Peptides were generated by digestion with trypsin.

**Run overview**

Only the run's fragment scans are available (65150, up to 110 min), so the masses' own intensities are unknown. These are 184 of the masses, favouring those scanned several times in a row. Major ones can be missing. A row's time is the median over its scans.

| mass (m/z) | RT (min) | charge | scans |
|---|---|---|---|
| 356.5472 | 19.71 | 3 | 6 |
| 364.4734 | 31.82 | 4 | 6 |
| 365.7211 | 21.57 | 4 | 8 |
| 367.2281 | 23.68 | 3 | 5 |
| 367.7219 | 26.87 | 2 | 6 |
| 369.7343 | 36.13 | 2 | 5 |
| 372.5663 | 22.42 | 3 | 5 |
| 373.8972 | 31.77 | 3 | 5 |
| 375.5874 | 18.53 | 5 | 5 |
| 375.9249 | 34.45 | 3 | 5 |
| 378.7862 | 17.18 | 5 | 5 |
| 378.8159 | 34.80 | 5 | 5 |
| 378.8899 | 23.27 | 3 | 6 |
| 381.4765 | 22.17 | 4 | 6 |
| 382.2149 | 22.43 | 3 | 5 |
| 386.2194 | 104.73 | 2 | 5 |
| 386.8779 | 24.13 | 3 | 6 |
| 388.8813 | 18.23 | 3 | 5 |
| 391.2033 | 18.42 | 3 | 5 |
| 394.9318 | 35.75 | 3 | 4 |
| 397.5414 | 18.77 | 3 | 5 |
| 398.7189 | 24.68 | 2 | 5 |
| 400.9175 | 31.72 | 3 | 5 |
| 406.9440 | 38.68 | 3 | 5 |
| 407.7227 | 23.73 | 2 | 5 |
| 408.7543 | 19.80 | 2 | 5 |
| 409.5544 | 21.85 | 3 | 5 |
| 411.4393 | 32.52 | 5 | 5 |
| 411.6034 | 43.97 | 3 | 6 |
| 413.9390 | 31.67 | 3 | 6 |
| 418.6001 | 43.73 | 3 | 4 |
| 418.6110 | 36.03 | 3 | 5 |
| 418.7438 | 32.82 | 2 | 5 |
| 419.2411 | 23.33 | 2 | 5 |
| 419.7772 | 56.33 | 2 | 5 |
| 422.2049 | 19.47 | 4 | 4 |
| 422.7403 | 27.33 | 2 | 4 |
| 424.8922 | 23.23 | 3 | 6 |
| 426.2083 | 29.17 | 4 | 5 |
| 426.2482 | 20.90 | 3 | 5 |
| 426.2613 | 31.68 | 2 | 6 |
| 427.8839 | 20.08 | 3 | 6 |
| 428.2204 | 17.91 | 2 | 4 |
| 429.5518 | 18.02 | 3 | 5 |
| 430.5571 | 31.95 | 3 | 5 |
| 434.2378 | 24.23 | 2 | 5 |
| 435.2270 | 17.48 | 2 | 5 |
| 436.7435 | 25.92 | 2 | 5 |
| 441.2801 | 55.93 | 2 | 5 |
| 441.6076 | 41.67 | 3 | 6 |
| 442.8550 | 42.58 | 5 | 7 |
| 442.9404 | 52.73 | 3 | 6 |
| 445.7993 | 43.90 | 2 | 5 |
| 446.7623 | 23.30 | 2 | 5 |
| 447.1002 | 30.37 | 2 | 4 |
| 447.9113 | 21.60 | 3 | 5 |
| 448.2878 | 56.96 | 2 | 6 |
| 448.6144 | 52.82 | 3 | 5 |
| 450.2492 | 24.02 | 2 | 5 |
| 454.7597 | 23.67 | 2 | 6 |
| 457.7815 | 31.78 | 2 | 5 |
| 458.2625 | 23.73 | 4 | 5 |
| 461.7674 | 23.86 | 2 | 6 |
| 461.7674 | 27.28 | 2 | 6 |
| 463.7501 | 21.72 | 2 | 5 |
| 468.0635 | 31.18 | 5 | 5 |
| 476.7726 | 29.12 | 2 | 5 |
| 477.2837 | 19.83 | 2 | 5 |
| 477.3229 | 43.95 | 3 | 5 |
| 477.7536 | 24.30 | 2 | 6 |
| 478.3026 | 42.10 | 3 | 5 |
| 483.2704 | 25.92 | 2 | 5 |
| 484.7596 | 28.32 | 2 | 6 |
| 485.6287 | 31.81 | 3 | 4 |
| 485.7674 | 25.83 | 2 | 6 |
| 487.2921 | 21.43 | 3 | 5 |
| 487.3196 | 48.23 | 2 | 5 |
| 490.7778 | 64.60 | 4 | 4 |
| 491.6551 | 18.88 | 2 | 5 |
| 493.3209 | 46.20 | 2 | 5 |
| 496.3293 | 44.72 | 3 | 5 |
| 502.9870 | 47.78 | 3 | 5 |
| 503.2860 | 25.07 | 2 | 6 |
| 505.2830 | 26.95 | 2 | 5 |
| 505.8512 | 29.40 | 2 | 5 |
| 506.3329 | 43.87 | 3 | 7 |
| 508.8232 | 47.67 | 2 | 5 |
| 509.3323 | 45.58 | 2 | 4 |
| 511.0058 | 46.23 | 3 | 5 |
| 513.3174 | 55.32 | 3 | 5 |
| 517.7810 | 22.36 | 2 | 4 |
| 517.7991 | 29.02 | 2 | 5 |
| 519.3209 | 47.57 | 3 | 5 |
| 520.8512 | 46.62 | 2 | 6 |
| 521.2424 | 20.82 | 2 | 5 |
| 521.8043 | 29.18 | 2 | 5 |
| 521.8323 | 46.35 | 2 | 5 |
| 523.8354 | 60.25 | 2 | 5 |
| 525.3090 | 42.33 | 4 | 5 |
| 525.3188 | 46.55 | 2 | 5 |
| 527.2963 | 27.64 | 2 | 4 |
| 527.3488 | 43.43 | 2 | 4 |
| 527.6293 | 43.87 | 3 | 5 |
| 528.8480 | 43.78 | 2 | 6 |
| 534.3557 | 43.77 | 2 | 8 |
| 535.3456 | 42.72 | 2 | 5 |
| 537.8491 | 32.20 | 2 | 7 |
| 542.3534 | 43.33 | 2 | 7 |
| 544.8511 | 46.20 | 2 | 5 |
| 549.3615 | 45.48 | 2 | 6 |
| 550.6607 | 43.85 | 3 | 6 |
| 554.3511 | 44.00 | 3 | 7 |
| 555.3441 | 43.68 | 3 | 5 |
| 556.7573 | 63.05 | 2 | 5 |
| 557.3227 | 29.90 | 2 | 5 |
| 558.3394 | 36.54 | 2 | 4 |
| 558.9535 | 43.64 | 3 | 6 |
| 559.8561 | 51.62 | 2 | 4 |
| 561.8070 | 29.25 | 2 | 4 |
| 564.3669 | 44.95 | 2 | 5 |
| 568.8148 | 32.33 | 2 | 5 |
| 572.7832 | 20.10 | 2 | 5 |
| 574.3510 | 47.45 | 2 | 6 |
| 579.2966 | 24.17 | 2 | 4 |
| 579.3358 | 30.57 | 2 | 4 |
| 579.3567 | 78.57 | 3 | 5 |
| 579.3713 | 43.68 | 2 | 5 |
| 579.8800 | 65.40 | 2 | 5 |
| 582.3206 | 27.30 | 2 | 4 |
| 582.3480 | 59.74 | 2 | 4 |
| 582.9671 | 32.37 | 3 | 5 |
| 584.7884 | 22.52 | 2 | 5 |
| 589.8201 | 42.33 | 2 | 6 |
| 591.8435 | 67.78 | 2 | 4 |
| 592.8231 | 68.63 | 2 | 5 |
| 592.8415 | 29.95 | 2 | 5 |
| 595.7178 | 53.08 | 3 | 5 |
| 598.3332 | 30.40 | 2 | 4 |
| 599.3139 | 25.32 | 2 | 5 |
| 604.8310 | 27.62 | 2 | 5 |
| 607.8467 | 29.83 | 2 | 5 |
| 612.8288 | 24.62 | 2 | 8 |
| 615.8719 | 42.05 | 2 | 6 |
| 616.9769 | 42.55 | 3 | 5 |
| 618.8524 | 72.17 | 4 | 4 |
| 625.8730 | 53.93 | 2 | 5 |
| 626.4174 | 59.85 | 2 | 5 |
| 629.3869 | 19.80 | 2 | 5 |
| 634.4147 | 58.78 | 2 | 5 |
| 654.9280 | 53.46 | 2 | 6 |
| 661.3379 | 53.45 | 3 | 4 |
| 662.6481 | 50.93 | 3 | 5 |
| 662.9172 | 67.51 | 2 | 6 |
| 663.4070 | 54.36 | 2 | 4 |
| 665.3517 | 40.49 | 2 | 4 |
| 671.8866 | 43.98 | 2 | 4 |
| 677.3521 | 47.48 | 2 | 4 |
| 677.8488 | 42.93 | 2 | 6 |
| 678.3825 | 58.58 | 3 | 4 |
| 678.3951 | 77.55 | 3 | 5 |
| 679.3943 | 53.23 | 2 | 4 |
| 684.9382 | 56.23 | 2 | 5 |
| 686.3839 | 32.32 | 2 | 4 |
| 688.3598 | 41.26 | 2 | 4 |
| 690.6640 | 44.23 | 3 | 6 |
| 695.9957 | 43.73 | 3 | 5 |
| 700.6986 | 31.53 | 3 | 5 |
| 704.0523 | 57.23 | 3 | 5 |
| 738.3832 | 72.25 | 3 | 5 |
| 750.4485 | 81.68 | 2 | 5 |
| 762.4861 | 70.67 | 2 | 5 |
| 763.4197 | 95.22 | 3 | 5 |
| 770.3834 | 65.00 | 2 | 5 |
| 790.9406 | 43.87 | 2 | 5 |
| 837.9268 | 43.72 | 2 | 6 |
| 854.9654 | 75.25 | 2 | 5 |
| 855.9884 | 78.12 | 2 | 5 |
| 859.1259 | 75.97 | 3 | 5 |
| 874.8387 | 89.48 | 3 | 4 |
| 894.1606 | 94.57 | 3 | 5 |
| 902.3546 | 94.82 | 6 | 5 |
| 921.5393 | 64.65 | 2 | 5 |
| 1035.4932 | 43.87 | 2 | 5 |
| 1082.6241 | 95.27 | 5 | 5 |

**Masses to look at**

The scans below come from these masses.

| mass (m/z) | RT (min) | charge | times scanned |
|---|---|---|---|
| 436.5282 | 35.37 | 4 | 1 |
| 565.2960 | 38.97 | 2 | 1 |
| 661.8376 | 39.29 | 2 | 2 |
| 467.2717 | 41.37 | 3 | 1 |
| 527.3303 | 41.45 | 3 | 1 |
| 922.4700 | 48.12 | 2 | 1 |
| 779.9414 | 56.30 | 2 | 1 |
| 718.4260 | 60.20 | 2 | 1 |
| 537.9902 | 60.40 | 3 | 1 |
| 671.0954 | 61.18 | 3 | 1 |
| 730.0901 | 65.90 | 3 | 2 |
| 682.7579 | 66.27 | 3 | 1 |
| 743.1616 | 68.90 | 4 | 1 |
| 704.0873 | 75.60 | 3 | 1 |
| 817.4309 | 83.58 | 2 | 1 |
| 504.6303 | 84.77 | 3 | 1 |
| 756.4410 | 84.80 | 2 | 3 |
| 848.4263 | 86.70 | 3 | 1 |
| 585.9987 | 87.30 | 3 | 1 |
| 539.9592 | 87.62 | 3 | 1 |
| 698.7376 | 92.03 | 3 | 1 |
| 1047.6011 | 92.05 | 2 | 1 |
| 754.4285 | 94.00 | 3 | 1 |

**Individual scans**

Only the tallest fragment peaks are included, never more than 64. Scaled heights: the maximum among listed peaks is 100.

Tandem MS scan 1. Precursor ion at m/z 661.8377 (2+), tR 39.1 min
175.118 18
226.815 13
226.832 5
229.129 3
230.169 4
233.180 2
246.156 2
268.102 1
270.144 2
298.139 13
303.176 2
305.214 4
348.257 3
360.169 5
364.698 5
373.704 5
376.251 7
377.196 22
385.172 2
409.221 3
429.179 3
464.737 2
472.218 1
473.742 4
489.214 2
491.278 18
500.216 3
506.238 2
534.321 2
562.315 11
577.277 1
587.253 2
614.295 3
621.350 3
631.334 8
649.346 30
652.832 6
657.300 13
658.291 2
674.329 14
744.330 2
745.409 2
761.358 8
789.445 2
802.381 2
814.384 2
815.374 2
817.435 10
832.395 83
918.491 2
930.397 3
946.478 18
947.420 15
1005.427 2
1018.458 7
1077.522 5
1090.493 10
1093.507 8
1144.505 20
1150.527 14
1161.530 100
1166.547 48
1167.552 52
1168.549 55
Fragment matches:
y1: 175.118
y2: 246.156
y3: 377.196
y4: 506.238
y5: 577.277
y6: 674.329
y7: 761.358
y8: 832.395
y9: 947.420
b1: 376.251
b2: 491.278
b3: 562.315
b4: 649.346
b6: 817.435
b7: 946.478
b8: 1077.522
y2-NH3: 229.129
y3-NH3: 360.169
y4-NH3: 489.214
y6-NH3: 657.300
y7-NH3: 744.330
y8-H2O: 814.384
y8-NH3: 815.374
y9-NH3: 930.397
b4-H2O: 631.334
a1: 348.257
a3: 534.321
a4: 621.350
a6: 789.445
p-H2O^2+: 652.832
internal PAE: 298.139
internal SPAE: 385.172
internal PAEM: 429.179
internal PAEMA: 500.216
tag ion: 305.214
Leading candidate: (tmtpro)-ADASPAEMAR [secure, 99%]

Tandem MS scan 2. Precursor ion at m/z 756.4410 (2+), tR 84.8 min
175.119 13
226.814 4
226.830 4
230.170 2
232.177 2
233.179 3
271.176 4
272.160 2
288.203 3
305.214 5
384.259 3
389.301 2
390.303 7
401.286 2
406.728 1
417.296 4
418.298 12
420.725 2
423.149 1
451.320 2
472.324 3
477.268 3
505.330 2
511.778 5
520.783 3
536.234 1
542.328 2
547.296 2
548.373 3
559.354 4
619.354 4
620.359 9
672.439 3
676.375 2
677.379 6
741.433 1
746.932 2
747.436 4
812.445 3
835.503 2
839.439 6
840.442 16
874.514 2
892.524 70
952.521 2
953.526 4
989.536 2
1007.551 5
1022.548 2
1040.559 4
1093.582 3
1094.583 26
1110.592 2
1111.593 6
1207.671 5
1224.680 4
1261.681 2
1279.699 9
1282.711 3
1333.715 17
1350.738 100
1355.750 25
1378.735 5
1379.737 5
Fragment matches:
y1: 175.119
y2: 288.203
y3: 401.286
y4: 472.324
y5: 559.354
y6: 672.439
y7: 835.503
y8: 892.524
y9: 1007.551
y10: 1094.583
b1: 418.298
b2: 505.330
b3: 620.359
b4: 677.379
b5: 840.442
b6: 953.526
b7: 1040.559
b8: 1111.593
b9: 1224.680
y2-NH3: 271.176
y3-NH3: 384.259
y5-NH3: 542.328
y8-H2O: 874.514
y9-H2O: 989.536
b7-H2O: 1022.548
b8-H2O: 1093.582
a1: 390.303
a5: 812.445
p-H2O^2+: 747.436
internal ISA: 272.160
internal SDGY: 423.149
tag ion: 305.214
Leading candidate: (tmtpro)-ISDGYISALLR [secure, 99%]

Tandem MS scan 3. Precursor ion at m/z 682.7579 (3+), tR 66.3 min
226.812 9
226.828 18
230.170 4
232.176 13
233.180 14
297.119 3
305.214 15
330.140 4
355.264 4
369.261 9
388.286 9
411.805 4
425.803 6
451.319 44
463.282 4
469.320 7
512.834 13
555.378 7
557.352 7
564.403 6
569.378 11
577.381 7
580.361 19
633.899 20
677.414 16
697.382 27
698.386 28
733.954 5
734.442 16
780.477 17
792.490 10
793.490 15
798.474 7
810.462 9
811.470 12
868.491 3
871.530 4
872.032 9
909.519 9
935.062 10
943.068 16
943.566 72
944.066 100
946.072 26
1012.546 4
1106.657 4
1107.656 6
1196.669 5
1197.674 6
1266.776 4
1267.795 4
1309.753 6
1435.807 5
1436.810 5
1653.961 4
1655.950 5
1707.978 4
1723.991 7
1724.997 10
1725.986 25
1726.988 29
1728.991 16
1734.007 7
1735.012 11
Fragment matches:
y1: 451.319
y2: 580.361
y4: 780.477
y5: 909.519
y8: 1196.669
y9: 1309.753
b1^2+: 369.261
b2^2+: 425.803
b3^2+: 469.320
b4^2+: 512.834
b5^2+: 569.378
b6: 1266.776
b6^2+: 633.899
b7^2+: 677.414
b8^2+: 733.954
b9^2+: 798.474
tag ion: 305.214
y8 13C: 1197.674
Leading candidate: (tmtpro)-K(tmtpro)ISSLESLEK(tmtpro) [secure, 99%]

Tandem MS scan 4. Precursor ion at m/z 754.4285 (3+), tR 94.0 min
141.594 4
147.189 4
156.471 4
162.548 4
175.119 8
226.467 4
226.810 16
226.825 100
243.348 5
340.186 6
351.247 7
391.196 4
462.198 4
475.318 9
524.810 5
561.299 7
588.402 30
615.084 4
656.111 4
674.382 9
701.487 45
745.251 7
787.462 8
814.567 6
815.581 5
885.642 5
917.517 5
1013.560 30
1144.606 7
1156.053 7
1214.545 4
Fragment matches:
y1: 175.119
y3: 391.196
y5: 561.299
y6: 674.382
y7: 787.462
y9: 1013.560
y10: 1144.606
b2: 475.318
b3: 588.402
b4: 701.487
b5: 814.567
internal PEL: 340.186
Leading candidate: (tmtpro)-GIIIISSEMPELLGITDR [secure, 99%]

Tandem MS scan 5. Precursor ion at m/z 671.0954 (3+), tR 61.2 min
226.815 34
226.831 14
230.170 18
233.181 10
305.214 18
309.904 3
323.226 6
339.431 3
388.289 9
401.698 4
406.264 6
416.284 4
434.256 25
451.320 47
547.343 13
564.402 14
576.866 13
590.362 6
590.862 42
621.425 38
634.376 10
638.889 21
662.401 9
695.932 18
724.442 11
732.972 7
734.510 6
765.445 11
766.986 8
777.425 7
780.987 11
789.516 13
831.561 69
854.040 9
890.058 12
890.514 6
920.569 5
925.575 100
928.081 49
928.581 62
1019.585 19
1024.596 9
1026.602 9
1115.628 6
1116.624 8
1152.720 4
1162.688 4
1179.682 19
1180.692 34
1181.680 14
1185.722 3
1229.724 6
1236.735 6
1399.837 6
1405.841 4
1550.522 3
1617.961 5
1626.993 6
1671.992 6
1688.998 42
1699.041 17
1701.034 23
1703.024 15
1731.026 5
Fragment matches:
y1: 451.320
y2: 564.402
y3: 621.425
y4: 734.510
y5: 831.561
y5^2+: 416.284
y9^2+: 732.972
y10^2+: 789.516
b1: 434.256
b2: 547.343
b3: 634.376
b6^2+: 590.862
b8^2+: 695.932
b9^2+: 724.442
b10^2+: 780.987
a1: 406.264
tag ion: 305.214
Leading candidate: (tmtpro)-ELSGGK(tmtpro)PIGIK(tmtpro) [secure, 99%]

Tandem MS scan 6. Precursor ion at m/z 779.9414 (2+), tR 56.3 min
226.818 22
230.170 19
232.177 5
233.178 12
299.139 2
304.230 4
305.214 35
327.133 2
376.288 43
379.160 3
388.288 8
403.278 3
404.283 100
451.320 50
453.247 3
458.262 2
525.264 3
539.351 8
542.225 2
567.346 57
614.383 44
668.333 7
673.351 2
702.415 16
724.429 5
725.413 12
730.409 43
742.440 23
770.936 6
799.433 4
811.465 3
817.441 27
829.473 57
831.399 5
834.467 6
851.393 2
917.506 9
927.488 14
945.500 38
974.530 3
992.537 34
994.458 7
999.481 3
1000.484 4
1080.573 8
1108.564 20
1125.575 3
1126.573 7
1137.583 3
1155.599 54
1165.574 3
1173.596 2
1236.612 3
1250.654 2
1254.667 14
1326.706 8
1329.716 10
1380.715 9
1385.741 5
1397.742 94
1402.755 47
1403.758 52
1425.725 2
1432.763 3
Fragment matches:
y1: 451.320
y2: 614.383
y3: 742.440
y4: 829.473
y5: 992.537
y6: 1155.599
b1: 404.283
b2: 567.346
b3: 730.409
b4: 817.441
b5: 945.500
b6: 1108.564
y3-H2O: 724.429
y3-NH3: 725.413
y4-H2O: 811.465
y5-H2O: 974.530
y6-H2O: 1137.583
b4-H2O: 799.433
b5-H2O: 927.488
a1: 376.288
a2: 539.351
a3: 702.415
a5: 917.506
a6: 1080.573
p-H2O^2+: 770.936
internal YY-CO: 299.139
internal YY: 327.133
internal YSQ: 379.160
internal YYSQ: 542.225
tag ion: 305.214
Leading candidate: (tmtpro)-VYYSQYK(tmtpro) [secure, 99%]

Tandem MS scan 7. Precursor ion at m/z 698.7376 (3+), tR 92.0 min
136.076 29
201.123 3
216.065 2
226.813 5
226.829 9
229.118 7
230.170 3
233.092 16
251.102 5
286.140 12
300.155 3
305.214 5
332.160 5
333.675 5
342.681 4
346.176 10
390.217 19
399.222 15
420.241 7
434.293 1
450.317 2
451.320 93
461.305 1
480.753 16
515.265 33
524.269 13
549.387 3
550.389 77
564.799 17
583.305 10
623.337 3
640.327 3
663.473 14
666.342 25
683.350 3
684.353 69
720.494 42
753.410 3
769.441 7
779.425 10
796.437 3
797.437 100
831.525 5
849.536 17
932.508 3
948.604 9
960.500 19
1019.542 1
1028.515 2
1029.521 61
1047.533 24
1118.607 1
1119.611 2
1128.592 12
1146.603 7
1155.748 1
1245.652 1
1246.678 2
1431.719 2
Fragment matches:
y1: 451.320
y2: 550.389
y3: 663.473
y4: 720.494
y5: 849.536
y6: 948.604
b1: 420.241
b2: 583.305
b3: 684.353
b4: 797.437
b5: 960.500
b6: 1047.533
b7: 1146.603
y1-NH3: 434.293
y5-H2O: 831.525
b3-H2O: 666.342
b4-H2O: 779.425
b6-H2O: 1029.521
b7-H2O: 1128.592
a4: 769.441
a5: 932.508
a6: 1019.542
a7: 1118.607
internal VE-CO: 201.123
internal VE: 229.118
internal YS-H2O: 233.092
internal YS: 251.102
internal VEG: 286.140
internal EGL: 300.155
internal VEGL: 399.222
imm. Y: 136.076
tag ion: 305.214
a7 13C: 1119.611
Leading candidate: (tmtpro)-DYTIYSVVEGLVK(tmtpro) [secure, 99%]

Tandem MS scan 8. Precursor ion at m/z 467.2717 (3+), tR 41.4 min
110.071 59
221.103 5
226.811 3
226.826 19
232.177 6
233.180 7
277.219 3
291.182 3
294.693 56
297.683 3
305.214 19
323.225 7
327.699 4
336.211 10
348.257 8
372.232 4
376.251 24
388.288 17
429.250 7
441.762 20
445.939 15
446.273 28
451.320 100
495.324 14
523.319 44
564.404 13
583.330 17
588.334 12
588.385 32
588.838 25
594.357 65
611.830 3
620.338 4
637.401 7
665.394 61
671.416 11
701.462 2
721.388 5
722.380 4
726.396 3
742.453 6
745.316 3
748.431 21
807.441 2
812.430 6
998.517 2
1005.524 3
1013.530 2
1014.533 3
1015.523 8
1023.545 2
Fragment matches:
y1: 451.320
y2: 588.385
y2^2+: 294.693
b1: 376.251
b2: 523.319
b3: 594.357
b4: 665.394
b5: 812.430
y3-CH4SO: 671.416
y4-CH4SO: 742.453
b5-CH4SO: 748.431
a1: 348.257
a2: 495.324
a4: 637.401
p-CH4SO^3+: 445.939
imm. H: 110.071
tag ion: 305.214
Leading candidate: (tmtpro)-AFAAM(ox)HK(tmtpro) [secure, 99%]

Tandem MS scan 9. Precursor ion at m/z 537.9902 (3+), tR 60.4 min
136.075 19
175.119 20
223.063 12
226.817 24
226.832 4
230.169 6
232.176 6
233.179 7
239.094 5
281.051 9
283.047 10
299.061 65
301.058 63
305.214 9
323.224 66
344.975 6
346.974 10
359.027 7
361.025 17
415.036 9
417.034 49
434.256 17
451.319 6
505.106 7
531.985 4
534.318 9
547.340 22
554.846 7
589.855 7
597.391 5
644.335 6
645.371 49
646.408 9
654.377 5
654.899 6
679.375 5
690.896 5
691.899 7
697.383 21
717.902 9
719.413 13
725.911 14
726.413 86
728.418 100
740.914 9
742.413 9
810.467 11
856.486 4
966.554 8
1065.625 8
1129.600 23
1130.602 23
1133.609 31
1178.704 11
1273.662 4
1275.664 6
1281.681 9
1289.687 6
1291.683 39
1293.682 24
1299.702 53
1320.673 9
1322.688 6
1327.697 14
Fragment matches:
y1: 175.119
y5: 966.554
y6: 1065.625
y7: 1178.704
y7^2+: 589.855
b1: 434.256
b2: 547.340
b3: 646.408
b6^2+: 654.899
p-H2O^3+: 531.985
tag ion: 305.214
Leading candidate: (tmtpro)-ELVETK(tmtpro)ER [probable, 90%]

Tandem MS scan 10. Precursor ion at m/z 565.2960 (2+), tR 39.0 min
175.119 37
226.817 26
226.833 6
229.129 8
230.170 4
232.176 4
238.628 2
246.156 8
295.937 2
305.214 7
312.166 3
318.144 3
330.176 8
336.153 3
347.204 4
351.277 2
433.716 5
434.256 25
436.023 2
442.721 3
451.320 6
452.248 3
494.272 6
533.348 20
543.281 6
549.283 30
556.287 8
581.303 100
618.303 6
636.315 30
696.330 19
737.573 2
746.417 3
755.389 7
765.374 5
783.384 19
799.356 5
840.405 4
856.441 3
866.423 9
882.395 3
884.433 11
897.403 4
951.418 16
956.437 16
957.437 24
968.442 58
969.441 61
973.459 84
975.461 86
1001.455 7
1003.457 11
Fragment matches:
y1: 175.119
y2: 246.156
y3: 347.204
y4: 494.272
y5: 581.303
y6: 696.330
b1: 434.256
b2: 549.283
b3: 636.315
b4: 783.384
b5: 884.433
y2-NH3: 229.129
y3-NH3: 330.176
b3-H2O: 618.303
b4-H2O: 765.374
b5-H2O: 866.423
a4: 755.389
a5: 856.441
p-H2O^2+: 556.287
internal SFT-H2O: 318.144
internal SFT: 336.153
tag ion: 305.214
Leading candidate: (tmtpro)-EDSFTAR [secure, 99%]

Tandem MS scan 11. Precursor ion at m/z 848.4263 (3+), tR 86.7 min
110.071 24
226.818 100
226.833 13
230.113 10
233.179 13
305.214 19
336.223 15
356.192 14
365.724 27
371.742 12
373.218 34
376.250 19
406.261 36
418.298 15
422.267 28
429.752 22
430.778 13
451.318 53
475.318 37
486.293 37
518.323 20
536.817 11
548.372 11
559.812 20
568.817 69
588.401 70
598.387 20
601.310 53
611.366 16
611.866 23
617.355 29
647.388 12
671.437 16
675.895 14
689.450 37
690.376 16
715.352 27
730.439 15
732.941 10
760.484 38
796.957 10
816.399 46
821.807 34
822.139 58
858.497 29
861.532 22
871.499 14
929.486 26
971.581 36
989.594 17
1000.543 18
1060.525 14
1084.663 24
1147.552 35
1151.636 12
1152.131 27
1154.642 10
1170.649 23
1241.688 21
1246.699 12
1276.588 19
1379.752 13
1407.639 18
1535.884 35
Fragment matches:
y3: 373.218
y5: 601.310
y6: 715.352
y7: 816.399
y8: 929.486
y9: 1060.525
y10: 1147.552
y11: 1276.588
y12: 1407.639
b1: 376.250
b2: 475.318
b3: 588.401
b4: 689.450
b5: 760.484
b6: 861.532
b7: 989.594
y3-NH3: 356.192
b4-H2O: 671.437
b7-H2O: 971.581
tag ion: 305.214
Leading candidate: (tmtpro)-AVITATQM(ox)MESMITNPMPTR [secure, 99%]

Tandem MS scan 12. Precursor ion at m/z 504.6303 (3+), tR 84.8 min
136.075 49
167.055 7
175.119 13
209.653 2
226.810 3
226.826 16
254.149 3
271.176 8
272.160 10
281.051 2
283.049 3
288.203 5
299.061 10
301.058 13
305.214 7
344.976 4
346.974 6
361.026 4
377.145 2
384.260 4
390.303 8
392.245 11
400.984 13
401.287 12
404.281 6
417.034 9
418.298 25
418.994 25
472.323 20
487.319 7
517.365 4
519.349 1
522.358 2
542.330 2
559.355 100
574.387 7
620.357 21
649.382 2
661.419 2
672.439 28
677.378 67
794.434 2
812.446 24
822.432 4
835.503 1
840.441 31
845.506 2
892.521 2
The same neutral mass as scan 2, at another charge and at about the same time. Shared peaks include scan 2's y1, y2, y3, y4, y5, y6, y7 and y8.
Fragment matches:
y1: 175.119
y2: 288.203
y3: 401.287
y4: 472.323
y5: 559.355
y6: 672.439
y7: 835.503
y8: 892.521
b1: 418.298
b3: 620.357
b4: 677.378
b5: 840.441
y2-NH3: 271.176
y3-NH3: 384.260
y5-NH3: 542.330
b2-H2O: 487.319
b5-H2O: 822.432
a1: 390.303
a4: 649.382
a5: 812.446
internal ISA-H2O: 254.149
internal ISA: 272.160
imm. Y: 136.075
tag ion: 305.214
Leading candidate: (tmtpro)-ISDGYISALLR [secure, 99%]

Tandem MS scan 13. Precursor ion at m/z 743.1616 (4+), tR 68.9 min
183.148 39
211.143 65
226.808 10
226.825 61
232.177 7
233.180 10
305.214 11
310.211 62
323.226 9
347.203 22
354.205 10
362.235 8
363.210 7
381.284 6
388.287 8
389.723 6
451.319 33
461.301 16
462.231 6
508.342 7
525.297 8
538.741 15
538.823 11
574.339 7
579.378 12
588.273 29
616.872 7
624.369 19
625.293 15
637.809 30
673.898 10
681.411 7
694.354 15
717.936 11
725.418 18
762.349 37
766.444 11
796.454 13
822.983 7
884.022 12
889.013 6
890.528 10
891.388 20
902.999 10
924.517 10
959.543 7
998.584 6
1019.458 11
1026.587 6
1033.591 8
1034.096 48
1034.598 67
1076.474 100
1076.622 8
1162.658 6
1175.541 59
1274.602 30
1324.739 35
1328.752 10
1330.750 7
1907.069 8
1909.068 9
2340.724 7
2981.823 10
Fragment matches:
y1: 451.319
y5^2+: 616.872
y6^2+: 673.898
y8^2+: 766.444
y9^2+: 822.983
y10^2+: 902.999
y11^2+: 959.543
b1: 362.235
b2: 525.297
b3: 624.369
b4: 725.418
b5: 796.454
b6: 924.517
tag ion: 305.214
Leading candidate: (tmtpro)-GYVTAQQIC(cam)LNANK(tmtpro)DSFK(tmtpro) [probable, 90%]

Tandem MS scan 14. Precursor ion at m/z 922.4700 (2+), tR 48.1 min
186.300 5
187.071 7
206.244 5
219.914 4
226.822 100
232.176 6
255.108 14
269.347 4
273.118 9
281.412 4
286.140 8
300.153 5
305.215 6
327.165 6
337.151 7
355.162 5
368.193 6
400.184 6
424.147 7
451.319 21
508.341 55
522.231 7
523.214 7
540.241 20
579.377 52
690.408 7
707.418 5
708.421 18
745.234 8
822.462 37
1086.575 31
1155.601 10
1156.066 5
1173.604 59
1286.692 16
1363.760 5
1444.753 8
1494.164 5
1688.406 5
Fragment matches:
y1: 451.319
y2: 508.341
y3: 579.377
y4: 708.421
y5: 822.462
y7: 1086.575
y8: 1173.604
y9: 1286.692
y11: 1444.753
b2: 187.071
b3: 286.140
b4: 400.184
y4-H2O: 690.408
y8-H2O: 1155.601
b6-H2O: 540.241
internal NGT-H2O: 255.108
internal NGT: 273.118
tag ion: 305.215
Leading candidate: DAVNGTISYTNEAGK(tmtpro) [secure, 99%]

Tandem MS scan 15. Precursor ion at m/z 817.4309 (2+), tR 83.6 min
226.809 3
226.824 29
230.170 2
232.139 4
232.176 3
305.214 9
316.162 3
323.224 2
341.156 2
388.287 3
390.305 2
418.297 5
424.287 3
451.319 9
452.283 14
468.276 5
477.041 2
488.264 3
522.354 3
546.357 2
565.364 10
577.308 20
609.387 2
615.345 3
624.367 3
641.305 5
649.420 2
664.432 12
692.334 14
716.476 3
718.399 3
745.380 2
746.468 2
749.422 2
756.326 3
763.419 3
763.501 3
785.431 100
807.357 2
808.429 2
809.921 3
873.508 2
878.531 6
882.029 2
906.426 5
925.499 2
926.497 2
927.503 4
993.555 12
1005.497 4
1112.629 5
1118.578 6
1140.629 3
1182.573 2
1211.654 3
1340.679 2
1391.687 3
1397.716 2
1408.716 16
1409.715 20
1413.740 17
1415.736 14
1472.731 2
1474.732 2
Fragment matches:
y5: 641.305
y6: 756.326
y10: 1182.573
b1: 452.283
b2: 565.364
b3: 664.432
b4: 763.501
b5: 878.531
b6: 993.555
b7: 1140.629
b8: 1211.654
y5-CH4SO: 577.308
y6-CH4SO: 692.334
y7-CH4SO: 807.357
y8-CH4SO: 906.426
y9-CH4SO: 1005.497
y10-CH4SO: 1118.578
a1: 424.287
a7: 1112.629
p-CH4SO^2+: 785.431
p-H2O^2+: 808.429
tag ion: 305.214
Leading candidate: (tmtpro)-FLVVDDFATM(ox)R [secure, 98%]

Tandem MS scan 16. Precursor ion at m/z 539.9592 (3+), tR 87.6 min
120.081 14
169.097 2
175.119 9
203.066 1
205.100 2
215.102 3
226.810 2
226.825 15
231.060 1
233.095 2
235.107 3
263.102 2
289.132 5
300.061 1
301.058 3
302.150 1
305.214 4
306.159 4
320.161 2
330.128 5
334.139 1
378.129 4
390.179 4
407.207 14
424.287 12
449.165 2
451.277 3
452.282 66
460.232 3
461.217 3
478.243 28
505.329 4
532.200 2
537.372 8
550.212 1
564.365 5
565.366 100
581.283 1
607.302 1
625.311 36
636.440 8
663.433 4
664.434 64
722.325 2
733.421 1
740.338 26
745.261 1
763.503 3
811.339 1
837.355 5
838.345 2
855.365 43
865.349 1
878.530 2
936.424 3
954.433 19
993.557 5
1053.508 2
Relative to scan 15, this peptide measures about 15.99 Da lighter. Recurring here: scan 15's b1, b2, b3, b4, b5 and b6. Shifted by that mass: that scan's y5 to 625.311, y6 to 740.338.
Fragment matches:
y1: 175.119
y2: 306.159
y3: 407.207
y4: 478.243
y5: 625.311
y6: 740.338
y7: 855.365
y8: 954.433
y9: 1053.508
b1: 452.282
b2: 565.366
b3: 664.434
b4: 763.503
b5: 878.530
b6: 993.557
y2-NH3: 289.132
y3-NH3: 390.179
y4-H2O: 460.232
y4-NH3: 461.217
y5-H2O: 607.302
y6-H2O: 722.325
y7-H2O: 837.355
y7-NH3: 838.345
y8-H2O: 936.424
a1: 424.287
a2: 537.372
a3: 636.440
internal DD-CO: 203.066
internal TM-CO: 205.100
internal VD: 215.102
internal DD: 231.060
internal TM: 233.095
internal DF-CO: 235.107
internal DF: 263.102
internal FAT-H2O: 302.150
internal FAT: 320.161
internal VDD: 330.128
internal DFA: 334.139
internal DDF: 378.129
internal DDFA: 449.165
imm. F: 120.081
tag ion: 305.214
Leading candidate: (tmtpro)-FLVVDDFATMR [secure, 99%]

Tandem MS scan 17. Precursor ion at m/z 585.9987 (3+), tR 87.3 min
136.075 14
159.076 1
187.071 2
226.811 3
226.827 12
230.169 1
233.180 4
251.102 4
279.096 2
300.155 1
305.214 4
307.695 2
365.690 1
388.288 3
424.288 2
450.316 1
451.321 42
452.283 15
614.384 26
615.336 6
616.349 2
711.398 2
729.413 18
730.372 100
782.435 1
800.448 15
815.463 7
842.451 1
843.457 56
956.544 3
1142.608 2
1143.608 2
Fragment matches:
y1: 451.321
y2: 614.384
y2^2+: 307.695
y3: 729.413
y4: 800.448
b1: 452.283
b3: 730.372
b4: 843.457
b5: 956.544
b7: 1142.608
y3-H2O: 711.398
y4-H2O: 782.435
a1: 424.288
a4: 815.463
internal AD-CO: 159.076
internal AD: 187.071
internal YD-CO: 251.102
internal YD: 279.096
internal IAD: 300.155
imm. Y: 136.075
tag ion: 305.214
b7 13C: 1143.608
Leading candidate: (tmtpro)-FYDLIADYK(tmtpro) [secure, 99%]

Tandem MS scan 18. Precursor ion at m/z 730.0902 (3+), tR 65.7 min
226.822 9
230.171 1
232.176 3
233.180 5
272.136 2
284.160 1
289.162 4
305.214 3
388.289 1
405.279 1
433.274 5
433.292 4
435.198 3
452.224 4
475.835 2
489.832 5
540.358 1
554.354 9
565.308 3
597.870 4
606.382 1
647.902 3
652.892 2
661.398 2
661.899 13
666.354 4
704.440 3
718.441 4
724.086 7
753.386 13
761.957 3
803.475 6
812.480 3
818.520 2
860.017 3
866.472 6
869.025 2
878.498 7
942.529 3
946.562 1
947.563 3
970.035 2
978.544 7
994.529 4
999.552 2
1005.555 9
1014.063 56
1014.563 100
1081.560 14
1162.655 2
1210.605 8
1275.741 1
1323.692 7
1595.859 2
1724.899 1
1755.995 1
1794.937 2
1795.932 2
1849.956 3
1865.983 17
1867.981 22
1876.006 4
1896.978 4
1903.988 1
Fragment matches:
y3: 289.162
y4: 452.224
y5: 565.308
y6: 666.354
y7: 753.386
y8: 866.472
y9: 994.529
y10: 1081.560
y11: 1210.605
y12: 1323.692
y13: 1755.995
y13^2+: 878.498
b1: 433.274
b2^2+: 433.292
b3^2+: 489.832
b4^2+: 554.354
b5^2+: 597.870
b6^2+: 661.899
b7^2+: 718.441
b8^2+: 761.957
b9^2+: 812.480
b10^2+: 869.025
y3-NH3: 272.136
y4-NH3: 435.198
b6-H2O^2+: 652.892
b9-H2O^2+: 803.475
b10-H2O^2+: 860.017
a1: 405.279
p-H2O^3+: 724.086
tag ion: 305.214
Leading candidate: (tmtpro)-QK(tmtpro)LESQISTLYGGR [secure, 99%]

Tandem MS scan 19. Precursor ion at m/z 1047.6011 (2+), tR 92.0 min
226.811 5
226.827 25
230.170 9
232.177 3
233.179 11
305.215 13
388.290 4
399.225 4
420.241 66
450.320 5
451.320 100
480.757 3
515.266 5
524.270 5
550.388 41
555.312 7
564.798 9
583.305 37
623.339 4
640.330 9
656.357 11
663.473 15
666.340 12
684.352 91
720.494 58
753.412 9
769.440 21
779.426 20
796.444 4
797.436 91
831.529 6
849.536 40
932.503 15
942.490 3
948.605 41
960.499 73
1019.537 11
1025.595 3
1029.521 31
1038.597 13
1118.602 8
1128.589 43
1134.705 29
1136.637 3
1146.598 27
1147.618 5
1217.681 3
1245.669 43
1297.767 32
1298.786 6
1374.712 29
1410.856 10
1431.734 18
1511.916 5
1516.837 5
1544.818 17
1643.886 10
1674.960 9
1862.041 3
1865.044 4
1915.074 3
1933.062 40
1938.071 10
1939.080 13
Same neutral mass as scan 7, at another charge and at about the same time. Recurring here: that scan's b5, b7, y1, y2, y3, y4, y5 and y6.
Fragment matches:
y1: 451.320
y2: 550.388
y3: 663.473
y4: 720.494
y5: 849.536
y6: 948.605
y8: 1134.705
y9: 1297.767
y10: 1410.856
y12: 1674.960
b1: 420.241
b2: 583.305
b3: 684.352
b4: 797.436
b5: 960.499
b7: 1146.598
b8: 1245.669
b9: 1374.712
b10: 1431.734
b11: 1544.818
b12: 1643.886
y5-H2O: 831.529
b3-H2O: 666.340
b4-H2O: 779.426
b5-H2O: 942.490
b6-H2O: 1029.521
b7-H2O: 1128.589
a2: 555.312
a3: 656.357
a4: 769.440
a5: 932.503
a7: 1118.602
a8: 1217.681
p-H2O^2+: 1038.597
internal VEGL: 399.225
tag ion: 305.215
Leading candidate: (tmtpro)-DYTIYSVVEGLVK(tmtpro) [secure, 99%]

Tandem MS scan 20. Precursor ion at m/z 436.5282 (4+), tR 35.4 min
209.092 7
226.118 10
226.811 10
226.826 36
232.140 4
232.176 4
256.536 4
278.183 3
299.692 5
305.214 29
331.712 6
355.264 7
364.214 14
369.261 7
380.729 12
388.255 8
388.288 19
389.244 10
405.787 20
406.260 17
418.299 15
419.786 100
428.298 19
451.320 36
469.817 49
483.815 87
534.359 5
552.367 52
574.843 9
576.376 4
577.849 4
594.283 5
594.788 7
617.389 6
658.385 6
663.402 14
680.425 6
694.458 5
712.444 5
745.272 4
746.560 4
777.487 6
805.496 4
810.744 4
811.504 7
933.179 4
Fragment matches:
y1: 451.320
y2: 552.367
y3: 680.425
y4^2+: 389.244
b1: 406.260
b2^2+: 419.786
b3^2+: 483.815
y2-H2O: 534.359
y3-NH3: 663.402
y3-H2O^2+: 331.712
y4-NH3^2+: 380.729
internal QP: 226.118
tag ion: 305.214
Leading candidate: (tmtpro)-TK(tmtpro)QPQTK(tmtpro) [secure, 99%]

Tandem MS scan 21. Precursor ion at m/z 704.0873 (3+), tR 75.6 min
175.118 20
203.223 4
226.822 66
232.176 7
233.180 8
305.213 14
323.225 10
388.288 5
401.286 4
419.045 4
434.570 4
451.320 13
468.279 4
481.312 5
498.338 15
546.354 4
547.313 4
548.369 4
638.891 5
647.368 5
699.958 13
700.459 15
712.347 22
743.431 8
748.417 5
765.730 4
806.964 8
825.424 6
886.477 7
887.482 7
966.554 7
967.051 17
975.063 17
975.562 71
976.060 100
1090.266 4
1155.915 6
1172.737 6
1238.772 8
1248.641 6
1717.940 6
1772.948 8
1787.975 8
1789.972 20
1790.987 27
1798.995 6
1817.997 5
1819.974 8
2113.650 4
Fragment matches:
y1: 175.118
y3: 401.286
y4: 498.338
y7: 1172.737
y9^2+: 699.958
b1: 468.279
b3: 712.347
b4: 825.424
b8^2+: 806.964
y4-NH3: 481.312
tag ion: 305.213
y9^2+ 13C: 700.459
Leading candidate: (tmtpro)-YEDLLNK(tmtpro)QPLLR [secure, 99%]

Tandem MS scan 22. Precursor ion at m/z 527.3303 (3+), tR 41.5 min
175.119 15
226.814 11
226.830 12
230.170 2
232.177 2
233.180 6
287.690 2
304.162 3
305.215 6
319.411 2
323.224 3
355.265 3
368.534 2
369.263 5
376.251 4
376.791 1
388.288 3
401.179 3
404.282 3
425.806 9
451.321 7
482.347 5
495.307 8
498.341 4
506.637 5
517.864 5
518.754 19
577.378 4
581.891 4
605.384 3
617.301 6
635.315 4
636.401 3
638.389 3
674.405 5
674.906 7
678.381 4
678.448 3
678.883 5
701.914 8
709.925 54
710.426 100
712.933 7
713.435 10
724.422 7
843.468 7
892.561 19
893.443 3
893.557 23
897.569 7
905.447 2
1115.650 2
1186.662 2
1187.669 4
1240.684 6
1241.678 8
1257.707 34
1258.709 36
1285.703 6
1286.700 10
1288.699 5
Fragment matches:
y1: 175.119
y2: 304.162
y5: 617.301
y7: 843.468
b1^2+: 369.263
b2^2+: 425.806
b3^2+: 482.347
b4^2+: 517.864
b5^2+: 581.891
y3-NH3: 401.179
tag ion: 305.215
Leading candidate: (tmtpro)-K(tmtpro)IIAQNER [probable, 90%]

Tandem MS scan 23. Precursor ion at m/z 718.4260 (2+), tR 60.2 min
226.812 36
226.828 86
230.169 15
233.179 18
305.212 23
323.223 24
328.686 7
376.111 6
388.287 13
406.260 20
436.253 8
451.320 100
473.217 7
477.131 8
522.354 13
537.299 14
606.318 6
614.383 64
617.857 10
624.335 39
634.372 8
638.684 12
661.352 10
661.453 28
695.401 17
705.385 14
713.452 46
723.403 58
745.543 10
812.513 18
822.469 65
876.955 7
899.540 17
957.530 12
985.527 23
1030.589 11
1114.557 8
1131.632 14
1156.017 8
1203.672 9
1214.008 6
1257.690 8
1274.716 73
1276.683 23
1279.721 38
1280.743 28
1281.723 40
Fragment matches:
y1: 451.320
y2: 614.383
y3: 713.452
y4: 812.513
y5: 899.540
y6: 1030.589
b1: 406.260
b2: 537.299
b3: 624.335
b4: 723.403
b5: 822.469
b6: 985.527
b3-H2O: 606.318
b4-H2O: 705.385
a4: 695.401
tag ion: 305.212
Leading candidate: (tmtpro)-TMSVVYK(tmtpro) [secure, 99%]

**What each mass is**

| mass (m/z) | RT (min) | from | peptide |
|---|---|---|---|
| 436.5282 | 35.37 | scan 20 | (tmtpro)-TK(tmtpro)QPQTK(tmtpro) |
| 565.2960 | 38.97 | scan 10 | (tmtpro)-EDSFTAR |
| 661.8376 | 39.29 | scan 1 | (tmtpro)-ADASPAEMAR |
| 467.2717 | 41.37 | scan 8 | (tmtpro)-AFAAM(ox)HK(tmtpro) |
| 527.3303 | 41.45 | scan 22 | (tmtpro)-K(tmtpro)IIAQNER |
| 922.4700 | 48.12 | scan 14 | DAVNGTISYTNEAGK(tmtpro) |
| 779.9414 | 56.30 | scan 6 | (tmtpro)-VYYSQYK(tmtpro) |
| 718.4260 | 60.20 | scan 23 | (tmtpro)-TMSVVYK(tmtpro) |
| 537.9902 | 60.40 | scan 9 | (tmtpro)-ELVETK(tmtpro)ER |
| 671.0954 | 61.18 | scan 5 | (tmtpro)-ELSGGK(tmtpro)PIGIK(tmtpro) |
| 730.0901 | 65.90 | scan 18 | (tmtpro)-QK(tmtpro)LESQISTLYGGR |
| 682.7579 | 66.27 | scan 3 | (tmtpro)-K(tmtpro)ISSLESLEK(tmtpro) |
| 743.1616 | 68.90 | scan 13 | (tmtpro)-GYVTAQQIC(cam)LNANK(tmtpro)DSFK(tmtpro) |
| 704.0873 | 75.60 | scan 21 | (tmtpro)-YEDLLNK(tmtpro)QPLLR |
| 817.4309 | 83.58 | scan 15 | (tmtpro)-FLVVDDFATM(ox)R |
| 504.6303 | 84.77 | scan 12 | (tmtpro)-ISDGYISALLR |
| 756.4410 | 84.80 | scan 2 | (tmtpro)-ISDGYISALLR |
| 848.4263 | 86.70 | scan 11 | (tmtpro)-AVITATQM(ox)MESMITNPMPTR |
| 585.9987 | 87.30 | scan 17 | (tmtpro)-FYDLIADYK(tmtpro) |
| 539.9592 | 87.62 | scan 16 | (tmtpro)-FLVVDDFATMR |
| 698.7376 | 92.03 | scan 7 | (tmtpro)-DYTIYSVVEGLVK(tmtpro) |
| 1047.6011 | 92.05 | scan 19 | (tmtpro)-DYTIYSVVEGLVK(tmtpro) |
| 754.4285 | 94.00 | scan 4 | (tmtpro)-GIIIISSEMPELLGITDR |